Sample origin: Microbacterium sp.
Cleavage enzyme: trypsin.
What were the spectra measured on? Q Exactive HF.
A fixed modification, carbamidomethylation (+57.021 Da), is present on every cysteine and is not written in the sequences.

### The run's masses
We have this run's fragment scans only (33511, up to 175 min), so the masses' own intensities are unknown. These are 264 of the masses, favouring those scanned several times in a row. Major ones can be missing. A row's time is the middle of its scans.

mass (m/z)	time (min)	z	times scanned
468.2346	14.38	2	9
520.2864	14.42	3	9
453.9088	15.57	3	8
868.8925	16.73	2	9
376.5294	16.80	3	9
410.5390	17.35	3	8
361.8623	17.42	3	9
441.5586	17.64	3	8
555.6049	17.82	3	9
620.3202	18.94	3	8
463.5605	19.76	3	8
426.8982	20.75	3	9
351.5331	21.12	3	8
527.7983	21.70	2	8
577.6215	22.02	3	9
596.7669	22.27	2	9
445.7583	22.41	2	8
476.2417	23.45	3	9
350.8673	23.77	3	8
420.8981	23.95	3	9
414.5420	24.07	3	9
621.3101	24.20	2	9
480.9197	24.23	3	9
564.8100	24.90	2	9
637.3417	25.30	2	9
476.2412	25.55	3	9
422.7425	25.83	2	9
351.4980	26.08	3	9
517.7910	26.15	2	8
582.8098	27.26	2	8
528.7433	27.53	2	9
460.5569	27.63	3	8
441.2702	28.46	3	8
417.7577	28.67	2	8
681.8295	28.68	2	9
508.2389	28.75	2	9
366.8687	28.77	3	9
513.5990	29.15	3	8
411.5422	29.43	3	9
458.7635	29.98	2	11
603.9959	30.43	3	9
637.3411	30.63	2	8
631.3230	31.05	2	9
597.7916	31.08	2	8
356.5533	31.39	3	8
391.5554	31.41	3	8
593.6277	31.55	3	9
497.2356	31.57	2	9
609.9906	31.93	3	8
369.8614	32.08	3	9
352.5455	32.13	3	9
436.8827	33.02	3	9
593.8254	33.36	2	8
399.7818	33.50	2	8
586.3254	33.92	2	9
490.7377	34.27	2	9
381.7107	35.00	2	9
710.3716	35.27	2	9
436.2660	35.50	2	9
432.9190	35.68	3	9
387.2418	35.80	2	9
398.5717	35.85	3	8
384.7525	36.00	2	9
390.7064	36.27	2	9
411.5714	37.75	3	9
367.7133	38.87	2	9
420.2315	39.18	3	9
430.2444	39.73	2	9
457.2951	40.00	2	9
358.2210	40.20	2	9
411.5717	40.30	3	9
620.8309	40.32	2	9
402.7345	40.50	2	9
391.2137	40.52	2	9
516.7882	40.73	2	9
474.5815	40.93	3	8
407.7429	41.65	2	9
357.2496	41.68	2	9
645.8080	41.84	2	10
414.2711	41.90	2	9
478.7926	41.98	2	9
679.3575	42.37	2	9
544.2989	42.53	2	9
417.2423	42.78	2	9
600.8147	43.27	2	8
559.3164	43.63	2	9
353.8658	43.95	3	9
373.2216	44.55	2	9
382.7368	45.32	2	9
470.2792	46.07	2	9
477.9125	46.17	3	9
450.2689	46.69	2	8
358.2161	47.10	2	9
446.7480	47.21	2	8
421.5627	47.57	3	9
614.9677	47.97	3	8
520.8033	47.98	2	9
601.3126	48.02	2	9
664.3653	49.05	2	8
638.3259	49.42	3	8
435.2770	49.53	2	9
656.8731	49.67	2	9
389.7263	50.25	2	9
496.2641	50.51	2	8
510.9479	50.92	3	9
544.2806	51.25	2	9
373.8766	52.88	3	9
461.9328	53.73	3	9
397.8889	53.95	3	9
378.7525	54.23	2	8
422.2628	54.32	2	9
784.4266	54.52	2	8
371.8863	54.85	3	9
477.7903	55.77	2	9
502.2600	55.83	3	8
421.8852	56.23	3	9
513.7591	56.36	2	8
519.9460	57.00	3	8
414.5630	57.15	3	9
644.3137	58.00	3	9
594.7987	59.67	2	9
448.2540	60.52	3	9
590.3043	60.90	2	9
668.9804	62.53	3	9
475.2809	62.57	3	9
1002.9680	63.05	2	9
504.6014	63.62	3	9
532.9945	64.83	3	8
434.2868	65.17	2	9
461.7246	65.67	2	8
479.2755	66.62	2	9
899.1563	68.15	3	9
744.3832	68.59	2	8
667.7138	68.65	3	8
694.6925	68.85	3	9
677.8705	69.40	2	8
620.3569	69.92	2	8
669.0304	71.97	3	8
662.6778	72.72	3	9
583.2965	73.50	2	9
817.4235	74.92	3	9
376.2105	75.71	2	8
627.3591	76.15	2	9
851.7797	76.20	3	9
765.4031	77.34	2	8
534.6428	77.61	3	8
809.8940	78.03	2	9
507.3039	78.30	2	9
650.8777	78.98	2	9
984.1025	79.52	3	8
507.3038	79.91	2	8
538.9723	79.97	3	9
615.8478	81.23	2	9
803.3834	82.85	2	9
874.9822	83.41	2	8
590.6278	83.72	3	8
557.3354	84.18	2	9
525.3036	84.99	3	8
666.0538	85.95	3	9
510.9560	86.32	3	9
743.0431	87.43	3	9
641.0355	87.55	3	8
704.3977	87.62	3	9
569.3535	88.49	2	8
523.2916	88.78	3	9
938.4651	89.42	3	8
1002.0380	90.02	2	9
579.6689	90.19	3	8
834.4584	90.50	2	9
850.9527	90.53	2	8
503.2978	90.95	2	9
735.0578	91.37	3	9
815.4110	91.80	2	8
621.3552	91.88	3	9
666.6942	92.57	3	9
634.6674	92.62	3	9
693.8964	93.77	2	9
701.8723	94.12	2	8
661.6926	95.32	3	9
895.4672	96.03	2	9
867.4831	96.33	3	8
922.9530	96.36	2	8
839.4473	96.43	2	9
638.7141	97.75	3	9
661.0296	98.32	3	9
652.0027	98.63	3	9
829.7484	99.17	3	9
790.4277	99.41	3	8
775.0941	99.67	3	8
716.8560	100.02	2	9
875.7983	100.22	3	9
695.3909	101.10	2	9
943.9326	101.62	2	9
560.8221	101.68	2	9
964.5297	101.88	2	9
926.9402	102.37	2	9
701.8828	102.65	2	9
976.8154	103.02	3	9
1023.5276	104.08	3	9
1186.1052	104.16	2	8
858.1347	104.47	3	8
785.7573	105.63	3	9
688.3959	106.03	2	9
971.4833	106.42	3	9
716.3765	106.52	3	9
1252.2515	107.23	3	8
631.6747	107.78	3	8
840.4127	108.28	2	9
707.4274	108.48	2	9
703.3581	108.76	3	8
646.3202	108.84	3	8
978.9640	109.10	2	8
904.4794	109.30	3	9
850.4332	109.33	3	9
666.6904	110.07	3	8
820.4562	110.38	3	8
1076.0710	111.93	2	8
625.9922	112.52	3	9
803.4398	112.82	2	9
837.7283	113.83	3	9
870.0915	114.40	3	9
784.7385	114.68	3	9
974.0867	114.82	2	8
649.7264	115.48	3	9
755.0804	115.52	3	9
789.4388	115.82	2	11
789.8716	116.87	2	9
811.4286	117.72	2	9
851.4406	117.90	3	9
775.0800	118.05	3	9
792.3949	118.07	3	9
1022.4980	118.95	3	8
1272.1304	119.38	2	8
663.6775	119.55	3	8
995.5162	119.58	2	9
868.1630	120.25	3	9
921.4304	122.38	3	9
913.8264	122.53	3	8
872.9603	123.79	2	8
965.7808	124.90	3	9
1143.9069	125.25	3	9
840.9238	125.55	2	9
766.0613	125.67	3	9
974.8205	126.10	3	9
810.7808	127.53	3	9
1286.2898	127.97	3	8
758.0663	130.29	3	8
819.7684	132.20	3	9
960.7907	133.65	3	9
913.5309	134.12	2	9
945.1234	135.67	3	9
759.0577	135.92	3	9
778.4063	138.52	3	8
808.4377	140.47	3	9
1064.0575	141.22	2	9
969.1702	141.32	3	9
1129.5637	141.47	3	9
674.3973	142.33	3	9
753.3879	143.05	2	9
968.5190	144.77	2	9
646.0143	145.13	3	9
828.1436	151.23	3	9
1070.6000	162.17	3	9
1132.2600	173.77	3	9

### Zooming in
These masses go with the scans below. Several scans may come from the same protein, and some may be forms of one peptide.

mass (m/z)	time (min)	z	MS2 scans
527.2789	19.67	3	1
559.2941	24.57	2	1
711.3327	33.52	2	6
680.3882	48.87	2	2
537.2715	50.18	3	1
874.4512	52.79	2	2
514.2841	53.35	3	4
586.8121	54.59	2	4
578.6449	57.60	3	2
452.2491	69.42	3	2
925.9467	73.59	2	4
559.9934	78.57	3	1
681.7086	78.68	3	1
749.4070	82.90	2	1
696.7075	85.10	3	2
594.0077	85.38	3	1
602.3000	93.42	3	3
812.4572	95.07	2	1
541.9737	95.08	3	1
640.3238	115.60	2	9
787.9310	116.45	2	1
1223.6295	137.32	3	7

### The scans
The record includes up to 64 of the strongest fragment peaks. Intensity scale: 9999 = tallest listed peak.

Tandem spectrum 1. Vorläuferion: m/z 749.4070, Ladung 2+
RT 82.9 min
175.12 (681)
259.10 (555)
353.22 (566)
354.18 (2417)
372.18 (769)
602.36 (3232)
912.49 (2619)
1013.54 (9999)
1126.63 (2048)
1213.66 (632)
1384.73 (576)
Candidate sequences: {"IGNSITYFGTAVVR": 0.99}
From: RimK family alpha-L-glutamate ligase (NMQ05_08345, A0ACD4BB04, Microbacterium maritypicum)
Explained peaks:
175.12  y1
259.10  int GNS
354.18  b4-H2O
372.18  b4
602.36  y6
912.49  y8
1013.54  y9
1126.63  y10
1213.66  y11
1384.73  y13

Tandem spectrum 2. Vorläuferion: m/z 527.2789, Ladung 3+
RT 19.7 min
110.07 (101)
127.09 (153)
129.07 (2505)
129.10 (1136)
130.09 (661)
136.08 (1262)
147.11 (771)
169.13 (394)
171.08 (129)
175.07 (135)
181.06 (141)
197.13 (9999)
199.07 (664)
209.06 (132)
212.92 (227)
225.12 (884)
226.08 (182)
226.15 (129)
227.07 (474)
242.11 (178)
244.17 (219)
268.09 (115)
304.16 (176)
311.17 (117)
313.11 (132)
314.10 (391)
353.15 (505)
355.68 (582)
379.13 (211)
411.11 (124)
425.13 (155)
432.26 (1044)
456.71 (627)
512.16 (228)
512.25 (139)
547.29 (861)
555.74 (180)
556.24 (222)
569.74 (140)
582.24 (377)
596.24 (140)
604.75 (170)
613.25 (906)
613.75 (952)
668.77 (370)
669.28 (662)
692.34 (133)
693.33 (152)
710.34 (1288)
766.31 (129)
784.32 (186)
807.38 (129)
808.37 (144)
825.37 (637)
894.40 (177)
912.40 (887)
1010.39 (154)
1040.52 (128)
Candidate sequences: {"QAGVAISEADRTHPK": 0.60, "none of these": 0.40}
From: Uncharacterized protein (PWF71_09230, A0AAJ5V9I9, Microbacterium maritypicum), if the peptide is right
Explained peaks:
110.07  H immonium
129.10  y1-H2O
130.09  y1-NH3
147.11  y1
226.15  y2-H2O
244.17  y2
311.17  y5-NH3++
512.25  y9-NH3++
1040.52  y9

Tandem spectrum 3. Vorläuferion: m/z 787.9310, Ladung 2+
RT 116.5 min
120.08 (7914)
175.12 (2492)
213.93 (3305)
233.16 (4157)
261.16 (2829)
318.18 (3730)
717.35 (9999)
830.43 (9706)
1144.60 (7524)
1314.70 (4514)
Candidate sequences: {"FLGLSNLIGGDLAER": 0.90}
From: ABC transporter ATP-binding protein (F6W70_02280, A0AAD3X309, Microbacterium maritypicum)
Explained peaks:
120.08  F immonium
175.12  y1
233.16  a2
261.16  b2
318.18  b3
717.35  y7
830.43  y8
1144.60  y11
1314.70  y13

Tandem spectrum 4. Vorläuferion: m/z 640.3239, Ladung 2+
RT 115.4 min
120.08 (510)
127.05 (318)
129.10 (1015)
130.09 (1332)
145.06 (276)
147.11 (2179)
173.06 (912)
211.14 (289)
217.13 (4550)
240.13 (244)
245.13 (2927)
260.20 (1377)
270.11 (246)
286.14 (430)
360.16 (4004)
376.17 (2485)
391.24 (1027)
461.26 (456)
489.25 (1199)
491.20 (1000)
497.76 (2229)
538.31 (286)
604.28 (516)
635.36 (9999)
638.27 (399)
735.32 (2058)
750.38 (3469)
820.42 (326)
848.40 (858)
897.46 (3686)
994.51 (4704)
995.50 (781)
Candidate sequences: {"GDLPFDPFMIK": 0.99}
From: Uncharacterized protein (MLI01_26230, A0A4Y4B7H5, Microbacterium maritypicum)
Explained peaks:
120.08  F immonium
129.10  y1-H2O
130.09  y1-NH3
145.06  a2
147.11  y1
173.06  b2
211.14  int LP
217.13  int PF-CO
245.13  int PF
260.20  y2
286.14  b3
360.16  int PFD
376.17  int PFM
391.24  y3
489.25  int PFMI
491.20  int DPFM
497.76  y8++
604.28  int PFDPF
635.36  y5
735.32  int PFDPFM
750.38  y6
897.46  y7
994.51  y8

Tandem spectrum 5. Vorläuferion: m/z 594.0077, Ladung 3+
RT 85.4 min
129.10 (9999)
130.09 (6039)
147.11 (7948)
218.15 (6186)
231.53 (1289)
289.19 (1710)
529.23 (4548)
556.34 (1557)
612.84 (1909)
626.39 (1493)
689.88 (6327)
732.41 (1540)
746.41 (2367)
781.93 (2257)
Candidate sequences: {"RAGEDALRELIPGLAAK": 0.90}
From: SDR family NAD(P)-dependent oxidoreductase (F6W70_08195, A0AAD4A0A2, Microbacterium maritypicum)
Explained peaks:
129.10  y1-H2O
130.09  y1-NH3
147.11  y1
218.15  y2
289.19  y3
529.23  b5
556.34  y6
612.84  b11++
626.39  y12++
689.88  b13++
746.41  b14++
781.93  b15++

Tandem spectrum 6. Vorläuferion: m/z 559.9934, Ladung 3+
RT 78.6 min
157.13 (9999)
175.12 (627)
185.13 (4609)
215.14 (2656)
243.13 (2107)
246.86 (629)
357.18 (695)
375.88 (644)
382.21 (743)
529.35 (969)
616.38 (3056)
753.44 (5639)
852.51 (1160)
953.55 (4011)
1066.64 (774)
Candidate sequences: {"AILENALTVHSALVAR": 0.99}
From: Magnesium and cobalt transport protein CorA (NMQ05_00795, A0ACD4B5Y4, Microbacterium maritypicum)
Explained peaks:
157.13  a2
175.12  y1
185.13  b2
215.14  int LT
243.13  int LE
357.18  int LEN
529.35  y5
616.38  y6
753.44  y7
852.51  y8
953.55  y9
1066.64  y10

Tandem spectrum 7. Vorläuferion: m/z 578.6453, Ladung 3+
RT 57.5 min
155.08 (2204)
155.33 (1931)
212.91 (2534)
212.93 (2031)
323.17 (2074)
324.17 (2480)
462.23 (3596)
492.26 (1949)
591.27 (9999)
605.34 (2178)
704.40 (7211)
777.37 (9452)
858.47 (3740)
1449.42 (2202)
Candidate sequences: {"SVHPALVPGVSVEETGR": 0.99}
From: BCCT family transporter (F6W70_10890, A0AAD3X071, Microbacterium maritypicum)
Explained peaks:
155.08  int PG
324.17  b3
462.23  y4
492.26  b5
591.27  y5
605.34  b6
704.40  b7
777.37  y7
858.47  b9

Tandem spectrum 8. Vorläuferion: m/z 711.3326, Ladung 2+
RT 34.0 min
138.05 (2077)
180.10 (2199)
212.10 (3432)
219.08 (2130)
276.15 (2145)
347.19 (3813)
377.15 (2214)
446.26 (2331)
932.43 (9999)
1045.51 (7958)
Candidate sequences: {"ASAM(+15.99)LDDQQVAEK": 0.90}
From: Uncharacterized protein (MLI01_26230, A0A4Y4B7H5, Microbacterium maritypicum)
Explained peaks:
212.10  b3-H2O
219.08  int AM(+15.99)
276.15  y2
347.19  y3
377.15  b4
446.26  y4
932.43  y8
1045.51  y9

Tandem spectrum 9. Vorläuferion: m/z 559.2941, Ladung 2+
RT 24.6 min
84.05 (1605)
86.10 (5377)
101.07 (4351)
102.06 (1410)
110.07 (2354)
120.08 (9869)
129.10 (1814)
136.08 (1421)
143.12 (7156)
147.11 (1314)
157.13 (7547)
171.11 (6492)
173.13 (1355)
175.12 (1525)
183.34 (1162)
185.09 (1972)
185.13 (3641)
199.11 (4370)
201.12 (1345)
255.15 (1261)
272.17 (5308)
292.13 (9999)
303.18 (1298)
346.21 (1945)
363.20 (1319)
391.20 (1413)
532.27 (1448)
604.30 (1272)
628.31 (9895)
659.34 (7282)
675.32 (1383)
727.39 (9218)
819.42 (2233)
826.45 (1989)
Candidate sequences: {"SGFVVTTHGGR": 0.90}
From: Imidazole glycerol phosphate synthase subunit HisF (hisF, A0ACD4BB62, Microbacterium maritypicum)
Explained peaks:
110.07  H immonium
120.08  F immonium
175.12  y1
292.13  b3
346.21  int FVV
363.20  a4
391.20  b4
628.31  y6
727.39  y7
826.45  y8

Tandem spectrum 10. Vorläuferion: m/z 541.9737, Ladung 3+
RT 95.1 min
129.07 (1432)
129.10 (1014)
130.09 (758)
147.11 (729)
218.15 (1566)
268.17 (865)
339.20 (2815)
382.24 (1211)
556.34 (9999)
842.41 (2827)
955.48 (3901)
Against scan 5, the neutral mass is about 156.10 Da lighter. Shared peaks include scan 5's y1, y2 and y6.
Candidate sequences: {"AGEDALRELIPGLAAK": 0.90}
From: SDR family NAD(P)-dependent oxidoreductase (F6W70_08195, A0AAD4A0A2, Microbacterium maritypicum)
Explained peaks:
129.07  b2
129.10  y1-H2O
130.09  y1-NH3
147.11  y1
218.15  y2
268.17  int IPG
339.20  int PGLA
556.34  y6
842.41  b8
955.48  b9

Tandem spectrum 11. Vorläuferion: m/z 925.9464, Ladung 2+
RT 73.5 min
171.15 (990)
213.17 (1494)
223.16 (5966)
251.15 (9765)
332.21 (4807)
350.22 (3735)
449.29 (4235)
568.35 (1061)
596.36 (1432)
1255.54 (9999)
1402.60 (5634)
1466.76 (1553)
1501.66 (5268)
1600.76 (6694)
Candidate sequences: {"HLVVFPMYTQNGSSDR": 0.90}
From: Uncharacterized protein (MLI01_26230, A0A4Y4B7H5, Microbacterium maritypicum)
Explained peaks:
223.16  a2
251.15  b2
332.21  b3-H2O
350.22  b3
449.29  b4
596.36  b5
1255.54  y11
1402.60  y12
1501.66  y13
1600.76  y14

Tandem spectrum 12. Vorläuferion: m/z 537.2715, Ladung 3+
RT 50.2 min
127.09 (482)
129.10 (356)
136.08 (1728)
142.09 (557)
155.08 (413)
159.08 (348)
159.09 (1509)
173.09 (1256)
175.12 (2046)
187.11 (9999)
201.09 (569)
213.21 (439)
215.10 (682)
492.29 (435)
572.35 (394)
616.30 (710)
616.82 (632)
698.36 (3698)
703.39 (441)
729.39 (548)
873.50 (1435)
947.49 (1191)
Candidate sequences: {"DVYERPQTEFVAR": 0.90}
From: ABC transporter ATP-binding protein (F6W70_02280, A0AAD3X309, Microbacterium maritypicum)
Explained peaks:
136.08  Y immonium
175.12  y1
187.11  a2
215.10  b2
492.29  y4
616.82  y10++
698.36  y11++
947.49  y8

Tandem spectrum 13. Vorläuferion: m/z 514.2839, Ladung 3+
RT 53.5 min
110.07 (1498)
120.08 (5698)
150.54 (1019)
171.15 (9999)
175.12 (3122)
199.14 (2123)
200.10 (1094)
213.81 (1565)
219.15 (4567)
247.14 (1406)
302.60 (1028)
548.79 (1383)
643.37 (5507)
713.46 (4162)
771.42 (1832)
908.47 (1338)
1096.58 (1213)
Candidate sequences: {"VVFVTSHQAHFIR": 0.99}
From: SDR family NAD(P)-dependent oxidoreductase (F6W70_08195, A0AAD4A0A2, Microbacterium maritypicum)
Explained peaks:
110.07  H immonium
120.08  F immonium
171.15  a2
175.12  y1
199.14  b2
200.10  int QA
219.15  int VF-CO
247.14  int VF
548.79  y9++
643.37  y5
771.42  y6
908.47  y7
1096.58  y9

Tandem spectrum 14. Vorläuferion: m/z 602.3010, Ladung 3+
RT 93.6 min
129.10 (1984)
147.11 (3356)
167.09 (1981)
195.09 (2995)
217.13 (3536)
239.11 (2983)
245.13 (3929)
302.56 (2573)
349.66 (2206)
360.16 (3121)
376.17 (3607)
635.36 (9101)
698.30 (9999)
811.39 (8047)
Relative to scan 4, the neutral mass is about 525.25 Da heavier. Recurring here: that scan's y1 and y5. Moved by the same mass: that scan's b2 to 698.30 (b6 here), b3 to 811.39 (b7 here).
Candidate sequences: {"THMRGDLPFDPFMIK": 0.90}
From: Uncharacterized protein (MLI01_26230, A0A4Y4B7H5, Microbacterium maritypicum)
Explained peaks:
129.10  y1-H2O
147.11  y1
217.13  int PF-CO
239.11  b2
245.13  int PF
349.66  b6++
360.16  int PFD
376.17  int PFM
635.36  y5
698.30  b6
811.39  b7

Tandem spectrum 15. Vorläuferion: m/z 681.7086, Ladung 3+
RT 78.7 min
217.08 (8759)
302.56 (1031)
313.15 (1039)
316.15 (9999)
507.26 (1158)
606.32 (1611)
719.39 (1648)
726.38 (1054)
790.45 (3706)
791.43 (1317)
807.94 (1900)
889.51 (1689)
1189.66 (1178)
Candidate sequences: {"TDVLPAGSLDGKVALVTGSSR": 0.90}
From: SDR family NAD(P)-dependent oxidoreductase (F6W70_08195, A0AAD4A0A2, Microbacterium maritypicum)
Explained peaks:
217.08  b2
313.15  int PAGS
316.15  b3
507.26  y5
606.32  y6
719.39  b15++
790.45  y8
807.94  y17++
889.51  y9
1189.66  y12

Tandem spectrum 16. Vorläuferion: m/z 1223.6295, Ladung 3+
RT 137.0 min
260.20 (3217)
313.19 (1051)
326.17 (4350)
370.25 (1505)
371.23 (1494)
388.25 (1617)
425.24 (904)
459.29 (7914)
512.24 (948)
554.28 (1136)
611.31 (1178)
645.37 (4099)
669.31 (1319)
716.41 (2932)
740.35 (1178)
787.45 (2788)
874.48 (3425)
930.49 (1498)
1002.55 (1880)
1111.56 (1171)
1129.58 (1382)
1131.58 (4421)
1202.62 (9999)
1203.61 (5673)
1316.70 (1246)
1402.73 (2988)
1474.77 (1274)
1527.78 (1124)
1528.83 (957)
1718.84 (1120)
Candidate sequences: {"SLLSANSSAVQAIVGEPEVVEDASIAEQSAAWAQLK": 0.90}
From: a variant or close relative of Uncharacterized protein (MLI01_26230, A0A4Y4B7H5, Microbacterium maritypicum)
Explained peaks:
260.20  y2
313.19  int QAI
326.17  int PEV
370.25  y3-H2O
371.23  y3-NH3
388.25  y3
425.24  int PEVV
459.29  y4
554.28  int PEVVE
645.37  y5
669.31  int PEVVED
716.41  y6
787.45  y7
874.48  y8
930.49  b10
1002.55  y9
1111.56  b12-H2O
1129.58  b12
1131.58  y10
1202.62  y11
1402.73  y13
1527.78  b16

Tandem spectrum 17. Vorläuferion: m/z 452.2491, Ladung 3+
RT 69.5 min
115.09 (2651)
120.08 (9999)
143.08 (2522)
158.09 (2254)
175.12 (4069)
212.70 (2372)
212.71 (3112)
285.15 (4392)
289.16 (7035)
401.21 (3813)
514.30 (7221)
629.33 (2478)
Candidate sequences: {"AAAAITNLDLPER": 0.99}
From: Uncharacterized protein (MLI01_26230, A0A4Y4B7H5, Microbacterium maritypicum)
Explained peaks:
115.09  a2
143.08  b2
158.09  y1-NH3
175.12  y1
285.15  b4
401.21  y3
514.30  y4

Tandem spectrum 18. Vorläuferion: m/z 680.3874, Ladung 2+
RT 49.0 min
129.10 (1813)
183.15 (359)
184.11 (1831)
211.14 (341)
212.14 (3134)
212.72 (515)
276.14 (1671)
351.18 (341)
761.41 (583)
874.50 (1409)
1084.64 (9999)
Candidate sequences: {"M(+15.99)KPIIESTVGIR": 0.90}
From: Uncharacterized protein (MLI01_26230, A0A4Y4B7H5, Microbacterium maritypicum)
Explained peaks:
183.15  int PI-CO
211.14  int PI
212.14  b2-CH4SO
276.14  b2
761.41  y7
874.50  y8
1084.64  y10

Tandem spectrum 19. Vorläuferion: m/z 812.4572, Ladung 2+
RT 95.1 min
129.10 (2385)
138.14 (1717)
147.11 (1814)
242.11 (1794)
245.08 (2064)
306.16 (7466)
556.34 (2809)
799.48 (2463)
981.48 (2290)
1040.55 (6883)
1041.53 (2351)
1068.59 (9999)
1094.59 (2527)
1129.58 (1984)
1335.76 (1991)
Candidate sequences: {"AGEDALRELIPGLAAK": 0.60, "none of these": 0.40}
From: SDR family NAD(P)-dependent oxidoreductase (F6W70_08195, A0AAD4A0A2, Microbacterium maritypicum), if the peptide is right
Explained peaks:
129.10  y1-H2O
147.11  y1
556.34  y6
1068.59  b10

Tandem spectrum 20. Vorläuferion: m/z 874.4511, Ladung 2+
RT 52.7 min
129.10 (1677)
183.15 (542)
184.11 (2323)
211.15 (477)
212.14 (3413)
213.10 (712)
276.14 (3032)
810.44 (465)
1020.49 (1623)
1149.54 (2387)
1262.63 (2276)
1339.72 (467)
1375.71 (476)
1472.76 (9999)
Against scan 18, the neutral mass is about 388.13 Da heavier. Shared peaks include that scan's b2. Moved by the same mass: scan 18's y7 to 1149.54 (y11 here), y8 to 1262.63 (y12 here), y10 to 1472.76 (y14 here).
Candidate sequences: {"M(+15.99)KPIIESTVGIRGTDD": 0.90}
From: Uncharacterized protein (MLI01_26230, A0A4Y4B7H5, Microbacterium maritypicum)
Explained peaks:
183.15  int PI-CO
211.15  int PI
212.14  b2-CH4SO
276.14  b2
1020.49  y10
1149.54  y11
1262.63  y12
1375.71  y13
1472.76  y14

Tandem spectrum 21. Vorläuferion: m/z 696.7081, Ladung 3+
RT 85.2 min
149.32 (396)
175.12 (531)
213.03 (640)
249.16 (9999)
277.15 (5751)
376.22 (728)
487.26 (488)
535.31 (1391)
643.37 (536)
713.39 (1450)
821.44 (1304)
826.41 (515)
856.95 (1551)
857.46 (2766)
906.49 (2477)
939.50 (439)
Candidate sequences: {"YLVATDAGIDLIAERPNTR": 0.90}
From: ABC transporter ATP-binding protein (F6W70_02280, A0AAD3X309, Microbacterium maritypicum)
Explained peaks:
175.12  y1
249.16  a2
277.15  b2
376.22  b3
487.26  y4
535.31  y9++
643.37  y5
713.39  y13++
821.44  y15++
826.41  y7-NH3
856.95  y16++
857.46  y16++ 13C
906.49  y17++
939.50  y8-NH3

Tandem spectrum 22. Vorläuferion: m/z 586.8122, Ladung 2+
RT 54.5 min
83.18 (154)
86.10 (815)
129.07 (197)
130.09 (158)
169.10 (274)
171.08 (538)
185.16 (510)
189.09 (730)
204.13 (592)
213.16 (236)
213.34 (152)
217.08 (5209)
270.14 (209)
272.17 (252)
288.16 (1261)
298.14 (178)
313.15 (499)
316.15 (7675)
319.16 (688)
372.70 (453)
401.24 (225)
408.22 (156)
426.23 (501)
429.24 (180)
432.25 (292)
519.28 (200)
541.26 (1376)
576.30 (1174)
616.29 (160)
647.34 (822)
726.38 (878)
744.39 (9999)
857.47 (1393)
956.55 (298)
Relative to scan 15, the neutral mass is about 870.49 Da lighter. Shared peaks include scan 15's b2 and b3. Moved by the same mass, divided by the ion's charge: scan 15's y12 to 319.16 (y3 here), y17++ to 372.70 (y8++ here).
Candidate sequences: {"TDVLPAGSLDGK": 0.99}
From: SDR family NAD(P)-dependent oxidoreductase (F6W70_08195, A0AAD4A0A2, Microbacterium maritypicum)
Explained peaks:
86.10  L/I immonium
129.07  int AG
130.09  y1-NH3
169.10  int PA
185.16  int VL-CO
189.09  a2
204.13  y2
213.16  int VL
217.08  b2
288.16  a3
298.14  b3-H2O
313.15  int PAGS
316.15  b3
319.16  y3
372.70  y8++
401.24  a4
426.23  int PAGSL
429.24  b4
432.25  y4
519.28  y5
541.26  int PAGSLD
576.30  y6
647.34  y7
726.38  y8-H2O
744.39  y8
857.47  y9
956.55  y10

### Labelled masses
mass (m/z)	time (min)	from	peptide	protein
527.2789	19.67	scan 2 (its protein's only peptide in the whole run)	QAGVAISEADRTHPK (uncertain)	Uncharacterized protein (A0AAJ5V9I9), if the peptide is right (rests on one peptide)
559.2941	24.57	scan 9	SGFVVTTHGGR	hisF
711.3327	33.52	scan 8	ASAM(+15.99)LDDQQVAEK	Uncharacterized protein (A0A4Y4B7H5)
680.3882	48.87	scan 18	M(+15.99)KPIIESTVGIR	Uncharacterized protein (A0A4Y4B7H5)
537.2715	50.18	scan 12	DVYERPQTEFVAR	ABC transporter ATP-binding protein (A0AAD3X309)
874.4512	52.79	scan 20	M(+15.99)KPIIESTVGIRGTDD	Uncharacterized protein (A0A4Y4B7H5)
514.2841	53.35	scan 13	VVFVTSHQAHFIR	SDR family NAD(P)-dependent oxidoreductase (A0AAD4A0A2)
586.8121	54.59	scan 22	TDVLPAGSLDGK	SDR family NAD(P)-dependent oxidoreductase (A0AAD4A0A2)
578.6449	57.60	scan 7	SVHPALVPGVSVEETGR	BCCT family transporter (A0AAD3X071)
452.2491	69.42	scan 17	AAAAITNLDLPER	Uncharacterized protein (A0A4Y4B7H5)
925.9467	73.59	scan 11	HLVVFPMYTQNGSSDR	Uncharacterized protein (A0A4Y4B7H5)
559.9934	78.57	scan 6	AILENALTVHSALVAR	Magnesium and cobalt transport protein CorA (A0ACD4B5Y4)
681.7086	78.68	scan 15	TDVLPAGSLDGKVALVTGSSR	SDR family NAD(P)-dependent oxidoreductase (A0AAD4A0A2)
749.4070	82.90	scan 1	IGNSITYFGTAVVR	RimK family alpha-L-glutamate ligase (A0ACD4BB04)
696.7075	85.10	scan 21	YLVATDAGIDLIAERPNTR	ABC transporter ATP-binding protein (A0AAD3X309)
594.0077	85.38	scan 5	RAGEDALRELIPGLAAK	SDR family NAD(P)-dependent oxidoreductase (A0AAD4A0A2)
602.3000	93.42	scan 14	THMRGDLPFDPFMIK	Uncharacterized protein (A0A4Y4B7H5)
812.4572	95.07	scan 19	AGEDALRELIPGLAAK (uncertain)	SDR family NAD(P)-dependent oxidoreductase (A0AAD4A0A2), if the peptide is right
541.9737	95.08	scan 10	AGEDALRELIPGLAAK	SDR family NAD(P)-dependent oxidoreductase (A0AAD4A0A2)
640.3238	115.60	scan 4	GDLPFDPFMIK	Uncharacterized protein (A0A4Y4B7H5)
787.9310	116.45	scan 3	FLGLSNLIGGDLAER	ABC transporter ATP-binding protein (A0AAD3X309)
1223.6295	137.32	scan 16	SLLSANSSAVQAIVGEPEVVEDASIAEQSAAWAQLK	a variant or close relative of Uncharacterized protein (A0A4Y4B7H5)

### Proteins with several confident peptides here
- Scans 3, 12 and 21: 3 peptides of ABC transporter ATP-binding protein (F6W70_02280, A0AAD3X309, Microbacterium maritypicum). These scans cover residues 237-264 and 311-329 of its 355 residues.
- Scans 4, 8, 11, 14, 16, 17, 18 and 20: 8 peptides of Uncharacterized protein (MLI01_26230, A0A4Y4B7H5, Microbacterium maritypicum) or of its close relatives.
- Scans 5, 10, 13, 15 and 22: 5 peptides of SDR family NAD(P)-dependent oxidoreductase (F6W70_08195, A0AAD4A0A2, Microbacterium maritypicum). These scans cover residues 2-22, 136-148 and 164-180 of its 254 residues. Scan 19 may belong here too.